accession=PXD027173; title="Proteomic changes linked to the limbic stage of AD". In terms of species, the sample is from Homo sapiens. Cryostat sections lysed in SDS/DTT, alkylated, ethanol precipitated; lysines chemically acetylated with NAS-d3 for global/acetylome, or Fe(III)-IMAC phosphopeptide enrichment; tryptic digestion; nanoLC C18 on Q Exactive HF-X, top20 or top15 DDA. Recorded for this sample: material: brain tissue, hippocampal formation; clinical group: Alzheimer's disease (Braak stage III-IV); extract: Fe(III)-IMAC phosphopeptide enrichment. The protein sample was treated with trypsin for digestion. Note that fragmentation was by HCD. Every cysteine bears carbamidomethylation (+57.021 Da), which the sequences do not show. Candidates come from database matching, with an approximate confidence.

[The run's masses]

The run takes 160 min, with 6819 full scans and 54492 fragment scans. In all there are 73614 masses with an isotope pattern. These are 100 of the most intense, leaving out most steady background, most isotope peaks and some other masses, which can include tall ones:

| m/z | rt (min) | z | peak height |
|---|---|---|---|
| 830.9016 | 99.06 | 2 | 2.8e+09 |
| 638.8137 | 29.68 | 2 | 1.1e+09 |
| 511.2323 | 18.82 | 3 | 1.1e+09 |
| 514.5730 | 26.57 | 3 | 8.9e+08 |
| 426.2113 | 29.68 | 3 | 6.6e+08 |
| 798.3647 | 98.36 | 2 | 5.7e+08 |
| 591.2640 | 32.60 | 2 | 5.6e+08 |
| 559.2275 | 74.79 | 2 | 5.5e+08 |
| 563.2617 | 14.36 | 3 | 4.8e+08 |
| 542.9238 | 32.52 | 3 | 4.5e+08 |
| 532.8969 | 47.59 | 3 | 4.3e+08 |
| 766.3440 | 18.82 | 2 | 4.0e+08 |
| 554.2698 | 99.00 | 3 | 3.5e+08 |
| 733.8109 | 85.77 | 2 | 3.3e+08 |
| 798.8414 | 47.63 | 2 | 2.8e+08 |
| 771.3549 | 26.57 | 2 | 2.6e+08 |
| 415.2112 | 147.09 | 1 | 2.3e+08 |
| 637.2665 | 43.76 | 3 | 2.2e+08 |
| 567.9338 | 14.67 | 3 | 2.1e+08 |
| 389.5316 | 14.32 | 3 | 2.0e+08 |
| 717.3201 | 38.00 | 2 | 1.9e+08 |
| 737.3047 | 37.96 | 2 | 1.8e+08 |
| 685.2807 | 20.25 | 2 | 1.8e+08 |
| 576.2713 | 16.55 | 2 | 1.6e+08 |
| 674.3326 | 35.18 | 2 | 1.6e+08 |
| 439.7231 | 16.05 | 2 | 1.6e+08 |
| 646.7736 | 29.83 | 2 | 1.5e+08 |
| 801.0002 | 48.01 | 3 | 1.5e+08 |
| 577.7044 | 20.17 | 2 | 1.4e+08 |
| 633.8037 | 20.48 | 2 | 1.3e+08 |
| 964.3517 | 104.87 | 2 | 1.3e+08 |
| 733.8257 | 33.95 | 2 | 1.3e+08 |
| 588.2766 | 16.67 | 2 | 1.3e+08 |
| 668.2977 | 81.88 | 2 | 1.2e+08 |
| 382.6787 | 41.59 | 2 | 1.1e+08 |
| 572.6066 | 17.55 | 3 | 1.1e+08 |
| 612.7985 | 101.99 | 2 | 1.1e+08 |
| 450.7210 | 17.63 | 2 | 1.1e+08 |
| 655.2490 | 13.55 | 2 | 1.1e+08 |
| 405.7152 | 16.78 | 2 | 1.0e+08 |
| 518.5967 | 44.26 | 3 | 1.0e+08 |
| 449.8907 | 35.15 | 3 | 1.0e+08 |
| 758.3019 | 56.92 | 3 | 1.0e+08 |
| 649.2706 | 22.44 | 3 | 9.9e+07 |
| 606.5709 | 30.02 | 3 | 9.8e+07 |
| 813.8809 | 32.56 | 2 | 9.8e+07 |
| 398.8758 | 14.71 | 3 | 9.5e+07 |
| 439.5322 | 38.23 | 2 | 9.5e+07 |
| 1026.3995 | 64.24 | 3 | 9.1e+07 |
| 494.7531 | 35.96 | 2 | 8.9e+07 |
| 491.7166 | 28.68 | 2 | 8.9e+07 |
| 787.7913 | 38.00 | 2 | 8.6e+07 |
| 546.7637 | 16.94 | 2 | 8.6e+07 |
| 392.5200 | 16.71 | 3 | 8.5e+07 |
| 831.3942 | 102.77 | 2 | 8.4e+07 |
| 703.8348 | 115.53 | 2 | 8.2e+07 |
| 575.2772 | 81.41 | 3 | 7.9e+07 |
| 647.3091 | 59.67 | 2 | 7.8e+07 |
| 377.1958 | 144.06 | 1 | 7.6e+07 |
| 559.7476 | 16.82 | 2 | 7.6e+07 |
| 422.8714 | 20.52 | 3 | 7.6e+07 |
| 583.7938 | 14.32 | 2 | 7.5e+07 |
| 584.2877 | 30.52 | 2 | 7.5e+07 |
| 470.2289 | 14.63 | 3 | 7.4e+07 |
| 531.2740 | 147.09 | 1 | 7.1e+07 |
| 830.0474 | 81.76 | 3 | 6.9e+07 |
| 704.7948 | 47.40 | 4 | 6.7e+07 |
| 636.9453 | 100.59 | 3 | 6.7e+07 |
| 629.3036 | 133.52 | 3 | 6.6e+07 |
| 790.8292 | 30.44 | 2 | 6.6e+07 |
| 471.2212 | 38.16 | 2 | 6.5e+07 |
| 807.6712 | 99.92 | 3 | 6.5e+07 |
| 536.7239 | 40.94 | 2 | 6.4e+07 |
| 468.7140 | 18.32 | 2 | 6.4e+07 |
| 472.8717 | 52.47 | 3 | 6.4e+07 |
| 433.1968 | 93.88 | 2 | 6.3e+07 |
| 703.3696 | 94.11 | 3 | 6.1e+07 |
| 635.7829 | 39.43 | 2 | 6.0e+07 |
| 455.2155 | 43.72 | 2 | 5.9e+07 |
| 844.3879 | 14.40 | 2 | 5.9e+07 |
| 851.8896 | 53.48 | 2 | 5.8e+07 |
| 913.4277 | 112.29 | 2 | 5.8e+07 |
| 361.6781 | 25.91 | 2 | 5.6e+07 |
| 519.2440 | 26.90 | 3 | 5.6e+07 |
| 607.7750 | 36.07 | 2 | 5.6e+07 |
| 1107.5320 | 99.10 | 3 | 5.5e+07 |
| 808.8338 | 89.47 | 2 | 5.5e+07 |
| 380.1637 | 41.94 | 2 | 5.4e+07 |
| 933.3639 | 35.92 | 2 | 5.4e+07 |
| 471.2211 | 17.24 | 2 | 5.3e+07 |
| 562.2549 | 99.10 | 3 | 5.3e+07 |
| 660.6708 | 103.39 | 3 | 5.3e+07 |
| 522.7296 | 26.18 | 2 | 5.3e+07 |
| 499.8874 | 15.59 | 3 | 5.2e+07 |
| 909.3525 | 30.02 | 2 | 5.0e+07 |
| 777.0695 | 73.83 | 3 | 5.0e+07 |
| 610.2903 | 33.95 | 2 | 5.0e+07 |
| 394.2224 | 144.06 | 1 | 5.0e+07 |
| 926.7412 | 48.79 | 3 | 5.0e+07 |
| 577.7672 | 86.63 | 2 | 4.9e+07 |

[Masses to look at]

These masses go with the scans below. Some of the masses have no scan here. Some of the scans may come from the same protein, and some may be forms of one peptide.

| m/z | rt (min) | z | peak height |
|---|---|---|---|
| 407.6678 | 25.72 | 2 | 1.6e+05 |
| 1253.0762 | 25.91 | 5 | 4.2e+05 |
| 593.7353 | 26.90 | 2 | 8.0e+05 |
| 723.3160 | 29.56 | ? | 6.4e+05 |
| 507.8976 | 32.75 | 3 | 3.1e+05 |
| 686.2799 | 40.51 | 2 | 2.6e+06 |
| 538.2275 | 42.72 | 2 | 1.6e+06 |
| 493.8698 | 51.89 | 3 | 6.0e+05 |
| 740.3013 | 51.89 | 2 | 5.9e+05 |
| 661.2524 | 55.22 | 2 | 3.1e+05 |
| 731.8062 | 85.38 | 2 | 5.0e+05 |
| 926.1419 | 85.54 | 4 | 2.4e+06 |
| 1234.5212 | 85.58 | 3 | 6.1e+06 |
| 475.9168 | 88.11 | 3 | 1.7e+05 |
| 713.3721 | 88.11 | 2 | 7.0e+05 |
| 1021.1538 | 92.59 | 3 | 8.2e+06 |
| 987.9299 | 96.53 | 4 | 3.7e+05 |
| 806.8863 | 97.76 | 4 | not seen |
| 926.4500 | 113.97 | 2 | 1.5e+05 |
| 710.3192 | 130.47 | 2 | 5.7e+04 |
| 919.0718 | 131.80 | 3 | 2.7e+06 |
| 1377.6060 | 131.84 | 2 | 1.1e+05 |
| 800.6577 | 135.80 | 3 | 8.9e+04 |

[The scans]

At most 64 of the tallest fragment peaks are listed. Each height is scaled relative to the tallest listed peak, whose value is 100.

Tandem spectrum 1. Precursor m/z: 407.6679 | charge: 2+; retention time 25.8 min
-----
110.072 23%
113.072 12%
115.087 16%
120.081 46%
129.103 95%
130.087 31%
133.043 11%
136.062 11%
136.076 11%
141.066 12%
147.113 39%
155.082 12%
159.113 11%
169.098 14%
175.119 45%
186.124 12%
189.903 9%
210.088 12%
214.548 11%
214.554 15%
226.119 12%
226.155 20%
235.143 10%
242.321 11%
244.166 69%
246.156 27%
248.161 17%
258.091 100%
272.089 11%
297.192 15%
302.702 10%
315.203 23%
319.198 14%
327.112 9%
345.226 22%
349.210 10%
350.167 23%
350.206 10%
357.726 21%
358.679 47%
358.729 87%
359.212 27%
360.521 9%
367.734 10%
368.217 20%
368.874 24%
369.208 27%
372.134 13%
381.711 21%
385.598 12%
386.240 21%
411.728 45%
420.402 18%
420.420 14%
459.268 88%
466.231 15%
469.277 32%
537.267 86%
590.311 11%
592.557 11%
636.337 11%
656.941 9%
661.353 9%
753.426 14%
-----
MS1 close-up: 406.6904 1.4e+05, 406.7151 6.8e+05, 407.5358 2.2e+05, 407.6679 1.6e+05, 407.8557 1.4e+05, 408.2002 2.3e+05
Top candidate: S[Phospho]GMNVAR
Probability: 0.99
Protein: Pyruvate kinase PKM (PKM, P14618)
Peak annotations: y1 at 175.12, y2 at 246.16, b3-H3PO4 at 258.09, y3 at 345.23, parent-H3PO4²⁺ at 358.68, b4-H3PO4 at 372.13, y4 at 459.27, y5 at 590.31

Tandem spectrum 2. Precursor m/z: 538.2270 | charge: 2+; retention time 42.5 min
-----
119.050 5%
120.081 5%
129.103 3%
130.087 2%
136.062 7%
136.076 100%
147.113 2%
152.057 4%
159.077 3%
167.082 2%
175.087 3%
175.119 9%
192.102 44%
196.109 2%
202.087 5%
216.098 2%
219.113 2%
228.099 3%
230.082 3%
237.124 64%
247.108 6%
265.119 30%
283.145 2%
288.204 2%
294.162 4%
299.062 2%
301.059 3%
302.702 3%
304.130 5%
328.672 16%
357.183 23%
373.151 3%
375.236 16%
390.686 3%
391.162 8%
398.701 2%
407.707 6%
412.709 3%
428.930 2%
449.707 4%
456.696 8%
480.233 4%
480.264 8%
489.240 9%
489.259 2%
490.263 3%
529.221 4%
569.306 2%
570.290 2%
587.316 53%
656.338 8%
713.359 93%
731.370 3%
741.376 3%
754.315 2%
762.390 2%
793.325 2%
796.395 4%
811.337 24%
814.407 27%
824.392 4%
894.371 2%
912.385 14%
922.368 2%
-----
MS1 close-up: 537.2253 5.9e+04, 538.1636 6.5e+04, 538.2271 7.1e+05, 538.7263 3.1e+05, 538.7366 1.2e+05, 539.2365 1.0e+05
Top candidate: YTGS[Phospho]PDSLR
Probability: 0.99
Protein: Plexin-A4 (PLXNA4, Q9HCM2) (or a close relative)
Peak annotations: imm Y at 136.08, TG internal at 159.08, y1 at 175.12, a2 at 237.12, b2-H2O at 247.11, b2 at 265.12, y2 at 288.20, y5²⁺ at 294.16, b3-H2O at 304.13, y6-H3PO4²⁺ at 328.67, y7-H3PO4²⁺ at 357.18, y3 at 375.24, b4-H3PO4 at 391.16, y8-H3PO4²⁺ at 407.71, y8²⁺ at 456.70, parent-H3PO4²⁺ at 489.24, y4 at 490.26, parent-H2O²⁺ at 529.22, y5-H2O at 569.31, y5-NH3 at 570.29, y5 at 587.32, y6-H3PO4 at 656.34, y7-H3PO4 at 713.36, y6 at 754.32, y7-H2O at 793.33, y7 at 811.34, y8-H3PO4 at 814.41, y8-H2O at 894.37, y8 at 912.39

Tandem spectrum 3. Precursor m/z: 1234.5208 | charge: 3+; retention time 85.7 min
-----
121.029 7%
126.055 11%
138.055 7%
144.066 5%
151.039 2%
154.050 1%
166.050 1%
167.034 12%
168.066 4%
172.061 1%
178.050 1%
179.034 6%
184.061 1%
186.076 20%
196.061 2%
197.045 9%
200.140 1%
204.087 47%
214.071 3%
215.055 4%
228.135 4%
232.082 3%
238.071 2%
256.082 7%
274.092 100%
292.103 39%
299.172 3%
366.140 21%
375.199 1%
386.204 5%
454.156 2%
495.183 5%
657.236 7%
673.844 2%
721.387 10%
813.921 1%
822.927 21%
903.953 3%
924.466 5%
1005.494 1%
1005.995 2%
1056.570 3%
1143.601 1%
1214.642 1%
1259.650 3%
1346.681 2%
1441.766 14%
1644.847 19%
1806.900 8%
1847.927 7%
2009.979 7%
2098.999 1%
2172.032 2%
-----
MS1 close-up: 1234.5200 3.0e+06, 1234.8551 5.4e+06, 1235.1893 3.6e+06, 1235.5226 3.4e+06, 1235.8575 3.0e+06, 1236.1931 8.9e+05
Top candidate: unassigned

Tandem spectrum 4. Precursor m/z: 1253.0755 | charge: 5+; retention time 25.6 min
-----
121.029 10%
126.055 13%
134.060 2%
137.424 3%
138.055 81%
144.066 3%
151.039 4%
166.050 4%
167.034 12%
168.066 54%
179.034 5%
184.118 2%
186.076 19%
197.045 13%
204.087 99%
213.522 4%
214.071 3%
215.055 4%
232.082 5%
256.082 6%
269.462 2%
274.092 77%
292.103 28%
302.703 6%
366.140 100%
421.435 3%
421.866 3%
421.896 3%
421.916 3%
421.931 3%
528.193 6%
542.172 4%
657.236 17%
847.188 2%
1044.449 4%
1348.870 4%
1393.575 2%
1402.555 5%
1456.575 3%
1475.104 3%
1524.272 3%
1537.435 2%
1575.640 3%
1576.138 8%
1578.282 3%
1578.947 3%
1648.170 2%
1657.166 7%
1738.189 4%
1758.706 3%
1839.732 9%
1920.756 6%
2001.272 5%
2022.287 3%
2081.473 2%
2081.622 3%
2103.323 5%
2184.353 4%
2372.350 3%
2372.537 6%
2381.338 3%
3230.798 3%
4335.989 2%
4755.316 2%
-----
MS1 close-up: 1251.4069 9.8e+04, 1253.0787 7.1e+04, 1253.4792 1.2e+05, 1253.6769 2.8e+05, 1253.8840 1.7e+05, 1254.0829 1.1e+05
Top candidate: none found

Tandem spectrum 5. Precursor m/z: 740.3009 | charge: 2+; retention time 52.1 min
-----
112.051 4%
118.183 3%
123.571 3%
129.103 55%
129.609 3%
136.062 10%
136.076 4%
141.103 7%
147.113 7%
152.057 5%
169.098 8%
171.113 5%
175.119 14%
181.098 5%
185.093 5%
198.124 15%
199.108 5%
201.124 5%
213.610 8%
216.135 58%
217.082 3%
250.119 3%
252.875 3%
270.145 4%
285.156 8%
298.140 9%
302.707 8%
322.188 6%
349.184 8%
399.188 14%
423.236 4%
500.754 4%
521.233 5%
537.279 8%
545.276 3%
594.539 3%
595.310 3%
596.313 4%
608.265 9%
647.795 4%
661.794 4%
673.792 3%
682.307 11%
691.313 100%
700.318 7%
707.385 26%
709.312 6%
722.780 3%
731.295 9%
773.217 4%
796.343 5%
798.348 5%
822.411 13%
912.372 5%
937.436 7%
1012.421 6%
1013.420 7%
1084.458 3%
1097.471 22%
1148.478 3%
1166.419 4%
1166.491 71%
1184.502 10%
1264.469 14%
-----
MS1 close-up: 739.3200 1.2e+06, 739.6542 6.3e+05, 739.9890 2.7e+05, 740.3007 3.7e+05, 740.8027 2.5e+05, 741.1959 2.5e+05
Top candidate: SKS[Phospho]CDDGLNTFR
Probability: 0.99
Protein: Rho GTPase-activating protein 23 (ARHGAP23, Q9P227)
Peak annotations: GL internal at 171.11, y1 at 175.12, b2-H2O at 198.12, b2-NH3 at 199.11, b2 at 216.14, b3-H3PO4 at 285.16, y2 at 322.19, y3 at 423.24, y4 at 537.28, y11-H3PO4²⁺ at 647.80, parent-H3PO4²⁺ at 691.31, y6 at 707.39, parent-H2O²⁺ at 731.30, b6 at 773.22, y7 at 822.41, y8 at 937.44, y9 at 1097.47, y10-H3PO4 at 1166.49, y10 at 1264.47

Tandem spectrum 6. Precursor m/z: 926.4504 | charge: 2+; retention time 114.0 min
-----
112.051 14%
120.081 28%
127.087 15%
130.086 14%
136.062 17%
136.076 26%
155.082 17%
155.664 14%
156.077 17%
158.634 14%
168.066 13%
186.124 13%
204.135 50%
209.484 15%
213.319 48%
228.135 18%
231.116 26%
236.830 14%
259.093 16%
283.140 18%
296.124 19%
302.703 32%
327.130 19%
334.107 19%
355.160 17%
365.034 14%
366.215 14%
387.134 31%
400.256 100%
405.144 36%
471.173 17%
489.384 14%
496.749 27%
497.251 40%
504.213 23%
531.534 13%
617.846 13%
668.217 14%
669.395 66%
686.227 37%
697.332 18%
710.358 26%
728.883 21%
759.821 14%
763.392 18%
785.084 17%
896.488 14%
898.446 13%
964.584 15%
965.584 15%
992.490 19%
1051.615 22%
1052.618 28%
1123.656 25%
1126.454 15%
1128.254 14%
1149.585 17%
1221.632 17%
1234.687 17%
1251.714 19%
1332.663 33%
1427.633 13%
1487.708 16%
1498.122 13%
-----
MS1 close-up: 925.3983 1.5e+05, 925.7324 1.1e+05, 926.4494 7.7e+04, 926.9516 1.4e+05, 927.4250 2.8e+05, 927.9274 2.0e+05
Top candidate: MDSAVQASLS[Phospho]LPATPVGK
Probability: 0.80
Other contenders: MDSAVQAS[Phospho]LSLPATPVGK (0.05)
The fragments leave the site open.
Protein: Nuclear distribution protein nudE-like 1 (NDEL1, Q9GZM8)
Peak annotations (first sequence): y1-NH3 at 130.09, y2-H2O at 186.12, y2 at 204.14, b3 at 334.11, b4-H2O at 387.13, y4 at 400.26, b4 at 405.14, b5 at 504.21, y7 at 669.40, y10-H3PO4 at 964.58, y10-H3PO4 isotope at 965.58, y11-H3PO4 at 1051.62, y11-H3PO4 isotope at 1052.62, y11 at 1149.59

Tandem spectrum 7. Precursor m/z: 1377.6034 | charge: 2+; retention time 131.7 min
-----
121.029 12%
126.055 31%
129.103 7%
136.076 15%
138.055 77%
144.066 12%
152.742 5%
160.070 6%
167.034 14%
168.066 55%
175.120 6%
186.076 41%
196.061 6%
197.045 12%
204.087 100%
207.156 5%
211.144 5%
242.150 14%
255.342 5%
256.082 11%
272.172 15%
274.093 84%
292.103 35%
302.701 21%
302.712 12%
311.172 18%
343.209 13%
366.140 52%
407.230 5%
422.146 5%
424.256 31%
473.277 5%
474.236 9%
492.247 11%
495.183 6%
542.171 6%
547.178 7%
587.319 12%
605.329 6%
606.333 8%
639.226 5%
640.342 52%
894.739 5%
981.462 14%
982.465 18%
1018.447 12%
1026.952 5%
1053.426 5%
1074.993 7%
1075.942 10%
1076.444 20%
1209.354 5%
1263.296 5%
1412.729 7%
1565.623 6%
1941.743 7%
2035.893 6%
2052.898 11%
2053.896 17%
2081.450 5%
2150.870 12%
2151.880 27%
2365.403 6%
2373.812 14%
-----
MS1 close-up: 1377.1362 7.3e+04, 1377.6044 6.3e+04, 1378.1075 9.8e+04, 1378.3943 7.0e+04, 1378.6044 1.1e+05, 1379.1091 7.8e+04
Top candidate: GAIYSIPIMEDGGGGSST[Phospho]PEDPAEAPR
Probability: 0.55
Other contenders: GAIYSIPIMEDGGGGSS[Phospho]TPEDPAEAPR (0.25); GAIYSIPIMEDGGGGS[Phospho]STPEDPAEAPR (0.10)
The fragments leave the site open.
Protein: Brevican core protein (BCAN, Q96GW7)
Peak annotations (first sequence): imm Y at 136.08, y1 at 175.12, b3 at 242.15, y2 at 272.17, y3 at 343.21, b5-H2O at 474.24, b5 at 492.25, b6-H2O at 587.32, b6 at 605.33, y6 at 640.34, y9 at 981.46

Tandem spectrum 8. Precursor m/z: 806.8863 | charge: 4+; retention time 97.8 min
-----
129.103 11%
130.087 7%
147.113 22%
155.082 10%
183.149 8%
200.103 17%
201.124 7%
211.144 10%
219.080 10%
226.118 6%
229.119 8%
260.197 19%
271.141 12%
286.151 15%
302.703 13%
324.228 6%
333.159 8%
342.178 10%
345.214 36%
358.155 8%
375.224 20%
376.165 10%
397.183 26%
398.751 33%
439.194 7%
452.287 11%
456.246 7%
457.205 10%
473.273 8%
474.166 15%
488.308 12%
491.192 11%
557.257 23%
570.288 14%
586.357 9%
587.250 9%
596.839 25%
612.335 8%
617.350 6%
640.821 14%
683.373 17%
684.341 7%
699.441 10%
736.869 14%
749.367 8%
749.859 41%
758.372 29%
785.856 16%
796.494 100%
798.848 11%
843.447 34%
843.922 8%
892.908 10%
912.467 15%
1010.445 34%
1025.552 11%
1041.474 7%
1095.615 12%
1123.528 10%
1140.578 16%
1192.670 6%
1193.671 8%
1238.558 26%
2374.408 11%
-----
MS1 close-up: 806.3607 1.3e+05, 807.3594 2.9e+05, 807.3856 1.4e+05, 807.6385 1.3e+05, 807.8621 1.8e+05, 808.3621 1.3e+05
Top candidate: GAAAADLLSSS[Phospho]PESQHGGTQSPGGGQPLLQPTK
Probability: 0.40
Other contenders: GAAAADLLSSSPESQHGGTQS[Phospho]PGGGQPLLQPTK (0.20); GAAAADLLSSSPES[Phospho]QHGGTQSPGGGQPLLQPTK (0.10); GAAAADLLSS[Phospho]SPESQHGGTQSPGGGQPLLQPTK (0.10)
The fragments leave the site open.
Protein: Tyrosine-protein phosphatase non-receptor type 23 (PTPN23, Q9H3S7), if the peptide is right
Peak annotations (first sequence): y1-H2O at 129.10, y1-NH3 at 130.09, y1 at 147.11, b3 at 200.10, b4 at 271.14, PLL internal at 324.23, b5 at 342.18, y3 at 345.21, PGGGQ internal at 397.18, y7²⁺ at 398.75, b6-H2O at 439.19, QPLL internal at 452.29, y4-NH3 at 456.25, b6 at 457.21, y4 at 473.27, b7 at 570.29, y5 at 586.36, y12²⁺ at 596.84, b8 at 683.37, y6 at 699.44, y7 at 796.49, y11 at 1095.62, y12 at 1192.67, y12 isotope at 1193.67

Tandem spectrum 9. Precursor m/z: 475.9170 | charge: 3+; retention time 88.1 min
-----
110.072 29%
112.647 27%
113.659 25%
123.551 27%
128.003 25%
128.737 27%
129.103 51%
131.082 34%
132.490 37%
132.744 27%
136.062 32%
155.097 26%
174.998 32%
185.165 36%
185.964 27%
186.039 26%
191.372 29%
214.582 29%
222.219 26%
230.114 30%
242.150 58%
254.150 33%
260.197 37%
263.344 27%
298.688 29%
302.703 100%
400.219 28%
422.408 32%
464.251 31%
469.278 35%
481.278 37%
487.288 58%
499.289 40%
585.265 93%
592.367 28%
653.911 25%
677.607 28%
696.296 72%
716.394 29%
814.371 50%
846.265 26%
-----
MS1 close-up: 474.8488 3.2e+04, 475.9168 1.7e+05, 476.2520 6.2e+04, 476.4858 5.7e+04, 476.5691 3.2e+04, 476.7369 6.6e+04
Top candidate: GTIQVITQGTS[Phospho]LK
Probability: 0.75
Other contenders: GTIQVITQGT[Phospho]SLK (0.15)
The fragments leave the site open.
Protein: D-3-phosphoglycerate dehydrogenase (PHGDH, O43175)
Peak annotations (first sequence): y1-H2O at 129.10, a2 at 131.08, b3-H2O at 254.15, y2 at 260.20, b4 at 400.22, b5-H2O at 481.28, y5-H3PO4 at 487.29, b5 at 499.29, y5 at 585.27, y6-NH3 at 696.30, y7-H3PO4 at 716.39, y7 at 814.37

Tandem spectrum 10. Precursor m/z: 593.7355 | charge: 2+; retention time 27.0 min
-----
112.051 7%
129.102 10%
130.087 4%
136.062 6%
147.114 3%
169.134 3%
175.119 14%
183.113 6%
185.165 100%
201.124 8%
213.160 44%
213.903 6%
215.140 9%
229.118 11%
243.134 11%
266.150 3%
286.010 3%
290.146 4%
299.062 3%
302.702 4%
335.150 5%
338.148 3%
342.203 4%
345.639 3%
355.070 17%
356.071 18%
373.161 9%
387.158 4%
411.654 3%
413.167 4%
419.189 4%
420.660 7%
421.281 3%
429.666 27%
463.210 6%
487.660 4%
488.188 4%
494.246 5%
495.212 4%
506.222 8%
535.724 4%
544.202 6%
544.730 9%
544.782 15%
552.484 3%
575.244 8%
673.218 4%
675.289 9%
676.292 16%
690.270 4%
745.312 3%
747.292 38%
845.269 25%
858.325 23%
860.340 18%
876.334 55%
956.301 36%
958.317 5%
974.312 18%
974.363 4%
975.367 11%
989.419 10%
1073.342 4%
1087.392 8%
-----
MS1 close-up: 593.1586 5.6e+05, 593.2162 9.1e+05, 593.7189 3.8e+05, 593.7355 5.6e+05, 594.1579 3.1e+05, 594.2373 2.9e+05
Top candidate: VLEGDS[Phospho]SEDR
Probability: 0.95
Protein: Brevican core protein (BCAN, Q96GW7)
Peak annotations: y1 at 175.12, a2 at 185.17, b2 at 213.16, LE-CO internal at 215.14, LE internal at 243.13, y2 at 290.15, b3 at 342.20, y6-H3PO4²⁺ at 345.64, y3 at 419.19, y8²⁺ at 487.66, y9-H3PO4²⁺ at 495.21, y4 at 506.22, y9²⁺ at 544.20, y5-H3PO4 at 575.24, y5 at 673.22, y6-H3PO4 at 690.27, y7-H3PO4 at 747.29, y7 at 845.27, y8-H3PO4 at 876.33, y8-H2O at 956.30, y8 at 974.31, y9-H3PO4 at 989.42, y9 at 1087.39

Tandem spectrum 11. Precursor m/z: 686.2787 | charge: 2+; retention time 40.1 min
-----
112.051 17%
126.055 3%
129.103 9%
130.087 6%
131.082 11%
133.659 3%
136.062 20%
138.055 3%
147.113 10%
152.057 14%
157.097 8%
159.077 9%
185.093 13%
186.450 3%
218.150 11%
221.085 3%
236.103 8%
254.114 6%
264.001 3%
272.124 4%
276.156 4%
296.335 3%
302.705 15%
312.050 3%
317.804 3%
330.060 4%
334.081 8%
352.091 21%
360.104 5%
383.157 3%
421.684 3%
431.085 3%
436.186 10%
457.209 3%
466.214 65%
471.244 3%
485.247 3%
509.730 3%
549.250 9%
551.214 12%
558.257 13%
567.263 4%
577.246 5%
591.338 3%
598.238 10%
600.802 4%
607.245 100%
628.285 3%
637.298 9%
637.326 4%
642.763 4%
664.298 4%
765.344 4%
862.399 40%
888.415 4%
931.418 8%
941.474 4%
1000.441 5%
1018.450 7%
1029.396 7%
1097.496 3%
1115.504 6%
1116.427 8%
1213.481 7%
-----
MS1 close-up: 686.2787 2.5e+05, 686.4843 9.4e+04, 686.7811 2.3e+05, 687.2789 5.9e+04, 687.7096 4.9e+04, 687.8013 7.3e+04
Top candidate: SAPSS[Phospho]PTLDCEK
Probability: 0.99
Protein: Nuclear distribution protein nudE-like 1 (NDEL1, Q9GZM8)
Peak annotations: y1-H2O at 129.10, y1-NH3 at 130.09, a2 at 131.08, y1 at 147.11, PS-CO internal at 157.10, b2 at 159.08, PS internal at 185.09, y2 at 276.16, PSS[Phospho]-H2O internal at 334.08, PSS[Phospho] internal at 352.09, y3 at 436.19, y8-H3PO4²⁺ at 466.21, y9-H3PO4²⁺ at 509.73, y4 at 551.21, y10-H3PO4²⁺ at 558.26, y10-H2O²⁺ at 598.24, y10²⁺ at 607.25, y11²⁺ at 642.76, y5 at 664.30, y6 at 765.34, y7 at 862.40, y8-H3PO4 at 931.42, y9-H3PO4 at 1018.45, y8 at 1029.40, y10-H3PO4 at 1115.50, y9 at 1116.43, y10 at 1213.48

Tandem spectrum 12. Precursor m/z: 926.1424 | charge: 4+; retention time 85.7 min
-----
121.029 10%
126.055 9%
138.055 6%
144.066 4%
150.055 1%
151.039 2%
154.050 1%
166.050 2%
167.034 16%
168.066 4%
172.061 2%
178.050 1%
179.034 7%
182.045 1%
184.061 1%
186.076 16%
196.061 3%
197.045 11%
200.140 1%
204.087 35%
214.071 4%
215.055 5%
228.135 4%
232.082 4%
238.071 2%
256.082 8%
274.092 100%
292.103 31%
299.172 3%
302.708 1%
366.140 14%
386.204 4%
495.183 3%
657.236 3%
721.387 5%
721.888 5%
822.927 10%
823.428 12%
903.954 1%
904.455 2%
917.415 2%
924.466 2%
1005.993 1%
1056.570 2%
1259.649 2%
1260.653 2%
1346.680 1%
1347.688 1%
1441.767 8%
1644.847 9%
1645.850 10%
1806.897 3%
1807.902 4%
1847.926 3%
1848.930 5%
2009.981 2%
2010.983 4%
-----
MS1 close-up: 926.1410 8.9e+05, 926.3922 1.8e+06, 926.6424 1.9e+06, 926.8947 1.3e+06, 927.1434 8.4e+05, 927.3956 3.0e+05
Top candidate: unidentified

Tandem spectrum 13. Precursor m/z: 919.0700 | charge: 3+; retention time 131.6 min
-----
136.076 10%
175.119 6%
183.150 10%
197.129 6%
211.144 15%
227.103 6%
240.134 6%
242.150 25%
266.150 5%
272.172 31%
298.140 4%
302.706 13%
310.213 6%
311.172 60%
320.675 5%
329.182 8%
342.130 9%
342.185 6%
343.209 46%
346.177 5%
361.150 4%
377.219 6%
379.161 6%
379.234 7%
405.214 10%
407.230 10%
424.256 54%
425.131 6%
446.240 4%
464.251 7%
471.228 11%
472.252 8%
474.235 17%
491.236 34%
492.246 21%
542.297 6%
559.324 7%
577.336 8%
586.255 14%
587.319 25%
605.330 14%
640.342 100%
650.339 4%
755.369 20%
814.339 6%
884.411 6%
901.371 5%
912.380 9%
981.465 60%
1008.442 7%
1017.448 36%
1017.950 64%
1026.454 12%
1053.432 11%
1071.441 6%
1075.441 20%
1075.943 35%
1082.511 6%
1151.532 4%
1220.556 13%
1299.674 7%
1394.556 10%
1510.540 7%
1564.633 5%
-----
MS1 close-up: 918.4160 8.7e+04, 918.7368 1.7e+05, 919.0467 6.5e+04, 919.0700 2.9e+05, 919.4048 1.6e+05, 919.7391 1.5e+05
Top candidate: GAIYSIPIMEDGGGGSS[Phospho]TPEDPAEAPR as its M+1 isotope
Probability: 0.65
Other contenders: GAIYSIPIMEDGGGGS[Phospho]STPEDPAEAPR as its M+1 isotope (0.30); GAIYSIPIMEDGGGGSST[Phospho]PEDPAEAPR as its M+1 isotope (0.05)
The fragments leave the site open.
Protein: Brevican core protein (BCAN, Q96GW7)
Peak annotations (first sequence): imm Y at 136.08, y1 at 175.12, IP-CO internal at 183.15, IP internal at 211.14, PE internal at 227.10, b3 at 242.15, y2 at 272.17, PAE internal at 298.14, y6²⁺ at 320.68, PED internal at 342.13, PIM internal at 342.19, y3 at 343.21, a4 at 377.22, b4 at 405.21, a5 at 464.25, PIME internal at 471.23, y4 at 472.25, b5-H2O at 474.24, y9²⁺ at 491.24, b5 at 492.25, a6 at 577.34, PIMED internal at 586.26, b6-H2O at 587.32, b6 at 605.33, y6 at 640.34, y7 at 755.37, y8 at 884.41, y9 at 981.47, y21-H3PO4²⁺ at 1026.45, y21²⁺ at 1075.44, y21²⁺ isotope at 1075.94, y10 at 1082.51, y11-H3PO4 at 1151.53, y16 at 1564.63

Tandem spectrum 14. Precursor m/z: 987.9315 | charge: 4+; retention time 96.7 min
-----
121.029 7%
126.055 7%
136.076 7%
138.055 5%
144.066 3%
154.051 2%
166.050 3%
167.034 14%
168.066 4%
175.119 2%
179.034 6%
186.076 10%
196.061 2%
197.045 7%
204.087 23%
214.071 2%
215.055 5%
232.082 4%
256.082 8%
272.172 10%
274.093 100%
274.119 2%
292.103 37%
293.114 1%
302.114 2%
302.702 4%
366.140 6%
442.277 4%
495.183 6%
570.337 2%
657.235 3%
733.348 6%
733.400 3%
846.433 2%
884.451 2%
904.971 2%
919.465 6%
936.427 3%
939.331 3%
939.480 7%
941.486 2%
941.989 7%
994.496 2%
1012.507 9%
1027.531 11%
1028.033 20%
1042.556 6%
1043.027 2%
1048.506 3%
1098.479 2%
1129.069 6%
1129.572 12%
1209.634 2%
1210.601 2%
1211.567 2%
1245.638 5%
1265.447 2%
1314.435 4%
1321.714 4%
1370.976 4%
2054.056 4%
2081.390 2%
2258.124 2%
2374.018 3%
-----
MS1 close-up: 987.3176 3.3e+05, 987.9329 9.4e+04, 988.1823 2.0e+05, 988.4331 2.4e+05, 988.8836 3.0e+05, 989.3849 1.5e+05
Top candidate: no peptide assigned

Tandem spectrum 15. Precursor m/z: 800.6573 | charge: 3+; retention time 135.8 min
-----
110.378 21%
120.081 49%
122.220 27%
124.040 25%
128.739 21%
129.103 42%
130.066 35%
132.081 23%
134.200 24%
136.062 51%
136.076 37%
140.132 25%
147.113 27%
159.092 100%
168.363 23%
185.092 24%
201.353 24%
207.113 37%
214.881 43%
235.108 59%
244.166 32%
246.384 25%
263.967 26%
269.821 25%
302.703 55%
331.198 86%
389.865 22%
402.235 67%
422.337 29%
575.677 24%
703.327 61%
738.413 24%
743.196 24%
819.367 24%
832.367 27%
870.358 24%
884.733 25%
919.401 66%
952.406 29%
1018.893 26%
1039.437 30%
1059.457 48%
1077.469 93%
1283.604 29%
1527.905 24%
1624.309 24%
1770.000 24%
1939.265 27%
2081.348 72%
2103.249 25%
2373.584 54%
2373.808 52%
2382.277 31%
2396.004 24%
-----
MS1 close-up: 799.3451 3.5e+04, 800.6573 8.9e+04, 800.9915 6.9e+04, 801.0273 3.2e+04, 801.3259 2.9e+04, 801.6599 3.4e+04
Top candidate: SFFTDGS[Phospho]LDSWGTSEDADAPSK
Probability: 0.55
Other contenders: SFFT[Phospho]DGSLDSWGTSEDADAPSK (0.25); SFFTDGSLDS[Phospho]WGTSEDADAPSK (0.05)
The fragments leave the site open.
Protein: Rho GTPase-activating protein 23 (ARHGAP23, Q9P227)
Peak annotations (first sequence): imm F at 120.08, y1-H2O at 129.10, y1 at 147.11, imm W at 159.09, a2 at 207.11, b2 at 235.11, y3 at 331.20, y4 at 402.24, y7 at 703.33, y8 at 832.37, y9 at 919.40, b9-H3PO4 at 952.41, b10-H3PO4 at 1039.44, y11-H2O at 1059.46, y11 at 1077.47

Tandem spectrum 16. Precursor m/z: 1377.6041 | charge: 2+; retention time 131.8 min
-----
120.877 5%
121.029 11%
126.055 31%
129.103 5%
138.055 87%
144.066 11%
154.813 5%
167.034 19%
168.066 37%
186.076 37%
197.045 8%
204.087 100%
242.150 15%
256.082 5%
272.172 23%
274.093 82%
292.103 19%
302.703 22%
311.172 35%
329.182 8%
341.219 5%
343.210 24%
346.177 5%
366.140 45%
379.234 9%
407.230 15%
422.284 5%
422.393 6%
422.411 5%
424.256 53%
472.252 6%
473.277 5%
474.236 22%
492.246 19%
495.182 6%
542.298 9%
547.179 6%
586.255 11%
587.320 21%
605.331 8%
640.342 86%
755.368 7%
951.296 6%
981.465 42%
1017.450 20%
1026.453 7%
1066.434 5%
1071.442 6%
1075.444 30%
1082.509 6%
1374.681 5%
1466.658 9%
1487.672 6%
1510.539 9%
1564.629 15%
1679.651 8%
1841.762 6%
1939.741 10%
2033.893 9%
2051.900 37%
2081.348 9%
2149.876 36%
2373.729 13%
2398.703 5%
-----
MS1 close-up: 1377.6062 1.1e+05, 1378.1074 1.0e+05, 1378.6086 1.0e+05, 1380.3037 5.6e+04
Top candidate: GAIYSIPIMEDGGGGSS[Phospho]TPEDPAEAPR
Probability: 0.55
Other contenders: GAIYSIPIMEDGGGGS[Phospho]STPEDPAEAPR (0.30); GAIYSIPIMEDGGGGSST[Phospho]PEDPAEAPR (0.10)
The fragments leave the site open.
Protein: Brevican core protein (BCAN, Q96GW7)
Peak annotations (first sequence): b3 at 242.15, y2 at 272.17, y3 at 343.21, y4 at 472.25, b5-H2O at 474.24, b5 at 492.25, PIMED internal at 586.26, b6-H2O at 587.32, b6 at 605.33, y6 at 640.34, y7 at 755.37, y9 at 981.47, y21-H3PO4²⁺ at 1026.45, y21-H2O²⁺ at 1066.43, y21²⁺ at 1075.44, y10 at 1082.51, y16-H3PO4 at 1466.66, y16 at 1564.63, y17 at 1679.65, y19-H3PO4 at 1841.76, y19 at 1939.74, y21-H3PO4 at 2051.90, y21 at 2149.88

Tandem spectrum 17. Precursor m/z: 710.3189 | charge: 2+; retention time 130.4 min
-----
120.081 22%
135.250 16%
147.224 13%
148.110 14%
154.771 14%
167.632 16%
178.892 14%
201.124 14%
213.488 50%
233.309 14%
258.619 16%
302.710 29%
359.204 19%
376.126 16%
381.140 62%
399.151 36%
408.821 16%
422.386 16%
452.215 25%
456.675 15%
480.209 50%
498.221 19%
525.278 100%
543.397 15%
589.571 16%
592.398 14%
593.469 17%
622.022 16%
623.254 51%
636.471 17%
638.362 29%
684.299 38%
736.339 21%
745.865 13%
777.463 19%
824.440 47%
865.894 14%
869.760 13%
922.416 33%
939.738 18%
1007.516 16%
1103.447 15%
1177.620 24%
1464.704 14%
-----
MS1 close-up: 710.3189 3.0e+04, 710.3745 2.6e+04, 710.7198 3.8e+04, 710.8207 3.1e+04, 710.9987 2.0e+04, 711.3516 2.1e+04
Top candidate: [Gln->pyro-Glu]-QDATVWIPS[Phospho]PSR
Probability: 0.90
Protein: Pleckstrin homology domain-containing family A member 6 (PLEKHA6, Q9Y2H5)
Peak annotations: TV internal at 201.12, y3 at 359.20, b4-H2O at 381.14, b4 at 399.15, b5-H2O at 480.21, b5 at 498.22, y5-H3PO4 at 525.28, y5 at 623.25, y6-H3PO4 at 638.36, b6 at 684.30, y6 at 736.34, y7-H3PO4 at 824.44, y7 at 922.42

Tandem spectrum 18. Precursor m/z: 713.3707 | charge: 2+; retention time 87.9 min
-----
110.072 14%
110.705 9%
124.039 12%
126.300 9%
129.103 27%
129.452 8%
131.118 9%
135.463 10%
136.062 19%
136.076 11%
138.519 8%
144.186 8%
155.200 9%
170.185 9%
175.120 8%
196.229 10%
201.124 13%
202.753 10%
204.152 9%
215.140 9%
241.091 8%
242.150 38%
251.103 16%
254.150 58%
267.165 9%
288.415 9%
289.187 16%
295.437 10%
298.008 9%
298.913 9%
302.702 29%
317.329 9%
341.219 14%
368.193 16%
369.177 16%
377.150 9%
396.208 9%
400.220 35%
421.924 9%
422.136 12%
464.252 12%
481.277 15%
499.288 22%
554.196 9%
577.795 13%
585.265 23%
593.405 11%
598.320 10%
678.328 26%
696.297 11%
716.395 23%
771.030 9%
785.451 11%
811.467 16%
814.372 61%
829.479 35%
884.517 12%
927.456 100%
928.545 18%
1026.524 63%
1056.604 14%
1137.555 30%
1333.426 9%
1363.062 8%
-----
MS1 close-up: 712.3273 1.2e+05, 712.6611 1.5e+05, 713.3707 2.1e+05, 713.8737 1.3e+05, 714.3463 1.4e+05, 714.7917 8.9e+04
Top candidate: GTIQVITQGTS[Phospho]LK
Probability: 0.70
Other contenders: GTIQVITQGT[Phospho]SLK (0.20)
The fragments leave the site open.
Protein: D-3-phosphoglycerate dehydrogenase (PHGDH, O43175)
Peak annotations (first sequence): y1-H2O at 129.10, TI internal at 215.14, IQ internal at 242.15, b3-H2O at 254.15, IQV internal at 341.22, b4 at 400.22, b5-H2O at 481.28, b5 at 499.29, y10²⁺ at 577.80, y5 at 585.27, y6-NH3 at 696.30, y7-H3PO4 at 716.40, y7 at 814.37, y8-H3PO4 at 829.48, y8 at 927.46, y9-H3PO4 at 928.55, y9 at 1026.52, y10-H3PO4 at 1056.60, y10-NH3 at 1137.56

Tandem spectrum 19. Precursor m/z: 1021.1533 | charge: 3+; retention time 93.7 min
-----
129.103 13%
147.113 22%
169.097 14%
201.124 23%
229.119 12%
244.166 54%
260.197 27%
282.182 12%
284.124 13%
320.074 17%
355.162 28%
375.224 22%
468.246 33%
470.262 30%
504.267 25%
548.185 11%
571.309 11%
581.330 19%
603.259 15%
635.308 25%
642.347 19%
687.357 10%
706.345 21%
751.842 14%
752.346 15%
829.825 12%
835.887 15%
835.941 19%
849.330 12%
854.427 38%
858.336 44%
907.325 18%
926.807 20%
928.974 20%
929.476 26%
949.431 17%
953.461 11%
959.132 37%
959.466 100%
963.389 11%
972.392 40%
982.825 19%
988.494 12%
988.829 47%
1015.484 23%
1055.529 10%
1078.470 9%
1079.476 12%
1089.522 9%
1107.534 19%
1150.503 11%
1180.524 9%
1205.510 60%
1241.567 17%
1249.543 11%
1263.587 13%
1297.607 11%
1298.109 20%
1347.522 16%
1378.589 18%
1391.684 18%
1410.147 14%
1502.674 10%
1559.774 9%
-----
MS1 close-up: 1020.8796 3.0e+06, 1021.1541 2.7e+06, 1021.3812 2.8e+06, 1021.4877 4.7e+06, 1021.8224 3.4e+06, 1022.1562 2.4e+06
Top candidate: unknown

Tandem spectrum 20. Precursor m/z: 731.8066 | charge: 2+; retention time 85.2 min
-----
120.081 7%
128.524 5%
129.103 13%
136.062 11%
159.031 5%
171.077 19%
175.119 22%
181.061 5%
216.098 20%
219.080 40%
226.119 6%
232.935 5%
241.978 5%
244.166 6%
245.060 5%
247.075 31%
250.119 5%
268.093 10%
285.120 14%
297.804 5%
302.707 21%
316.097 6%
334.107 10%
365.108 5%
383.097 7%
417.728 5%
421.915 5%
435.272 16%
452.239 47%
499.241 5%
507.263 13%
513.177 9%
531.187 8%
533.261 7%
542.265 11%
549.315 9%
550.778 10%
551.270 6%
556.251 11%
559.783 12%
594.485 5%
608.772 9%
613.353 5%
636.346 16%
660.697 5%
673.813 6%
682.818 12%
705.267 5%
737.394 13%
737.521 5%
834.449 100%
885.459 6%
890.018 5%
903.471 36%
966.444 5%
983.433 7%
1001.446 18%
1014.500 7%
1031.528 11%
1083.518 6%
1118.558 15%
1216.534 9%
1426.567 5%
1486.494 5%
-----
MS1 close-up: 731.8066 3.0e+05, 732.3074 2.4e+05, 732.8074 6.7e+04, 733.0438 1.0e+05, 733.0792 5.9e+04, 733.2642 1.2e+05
Top candidate: DMSQS[Phospho]PTSNFIR
Probability: 0.99
Protein: Dedicator of cytokinesis protein 10 (DOCK10, Q96BY6)
Peak annotations: imm F at 120.08, y1 at 175.12, SQ internal at 216.10, a2 at 219.08, b2 at 247.08, b3-H2O at 316.10, b3 at 334.11, SQS[Phospho] internal at 383.10, y7²⁺ at 417.73, y3 at 435.27, y8-H3PO4²⁺ at 452.24, b5-H3PO4 at 531.19, y4 at 549.32, y9-H2O²⁺ at 556.25, y10-H3PO4²⁺ at 559.78, y10²⁺ at 608.77, y5 at 636.35, parent-H3PO4²⁺ at 682.82, y6 at 737.39, y7 at 834.45, y8-H3PO4 at 903.47, y8-H2O at 983.43, y8 at 1001.45, y9-H3PO4 at 1031.53, y10-H3PO4 at 1118.56, y10 at 1216.53

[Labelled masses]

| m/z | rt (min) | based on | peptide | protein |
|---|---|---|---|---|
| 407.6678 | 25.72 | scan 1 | S[Phospho]GMNVAR | PKM |
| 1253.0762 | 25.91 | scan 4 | unassigned | - |
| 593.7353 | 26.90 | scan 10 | VLEGDS[Phospho]SEDR | BCAN |
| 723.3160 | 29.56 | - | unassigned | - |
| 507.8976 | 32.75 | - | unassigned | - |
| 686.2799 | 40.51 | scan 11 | SAPSS[Phospho]PTLDCEK | NDEL1 |
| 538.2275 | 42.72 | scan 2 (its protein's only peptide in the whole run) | YTGS[Phospho]PDSLR | PLXNA4 (or a close relative) (rests on one peptide) |
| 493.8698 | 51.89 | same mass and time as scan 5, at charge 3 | SKS[Phospho]CDDGLNTFR | ARHGAP23 |
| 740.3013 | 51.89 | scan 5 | SKS[Phospho]CDDGLNTFR | ARHGAP23 |
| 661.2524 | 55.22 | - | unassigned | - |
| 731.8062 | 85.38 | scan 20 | DMSQS[Phospho]PTSNFIR | DOCK10 |
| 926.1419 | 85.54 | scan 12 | unassigned | - |
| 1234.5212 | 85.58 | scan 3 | unassigned | - |
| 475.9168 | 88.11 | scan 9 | GTIQVITQGTS[Phospho]LK (site uncertain) | PHGDH |
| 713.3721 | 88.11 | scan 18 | GTIQVITQGTS[Phospho]LK (site uncertain) | PHGDH |
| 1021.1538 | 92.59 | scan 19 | unassigned | - |
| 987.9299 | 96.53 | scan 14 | unassigned | - |
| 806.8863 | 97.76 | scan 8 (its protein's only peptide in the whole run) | GAAAADLLSSS[Phospho]PESQHGGTQSPGGGQPLLQPTK (only a guess) | PTPN23, if the peptide is right (rests on one peptide) |
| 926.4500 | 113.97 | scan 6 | MDSAVQASLS[Phospho]LPATPVGK (site uncertain) | NDEL1 |
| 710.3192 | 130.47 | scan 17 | [Gln->pyro-Glu]-QDATVWIPS[Phospho]PSR | PLEKHA6 |
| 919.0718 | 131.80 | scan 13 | GAIYSIPIMEDGGGGSS[Phospho]TPEDPAEAPR as its M+1 isotope (site uncertain) | BCAN |
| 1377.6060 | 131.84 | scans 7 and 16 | GAIYSIPIMEDGGGGSST[Phospho]PEDPAEAPR (site uncertain) | BCAN |
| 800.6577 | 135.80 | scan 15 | SFFTDGS[Phospho]LDSWGTSEDADAPSK (site uncertain) | ARHGAP23 |

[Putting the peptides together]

- Scans 5 and 15: 2 peptides of Rho GTPase-activating protein 23 (ARHGAP23, Q9P227). These scans cover residues 621-632 and 653-674 of its 1491 residues.
- Scans 6 and 11: 2 peptides of Nuclear distribution protein nudE-like 1 (NDEL1, Q9GZM8). These scans cover residues 194-223 of its 345 residues.
- Scans 7, 10, 13 and 16: 2 peptides of Brevican core protein (BCAN, Q96GW7). These scans cover residues 24-33 and 403-429 of its 911 residues.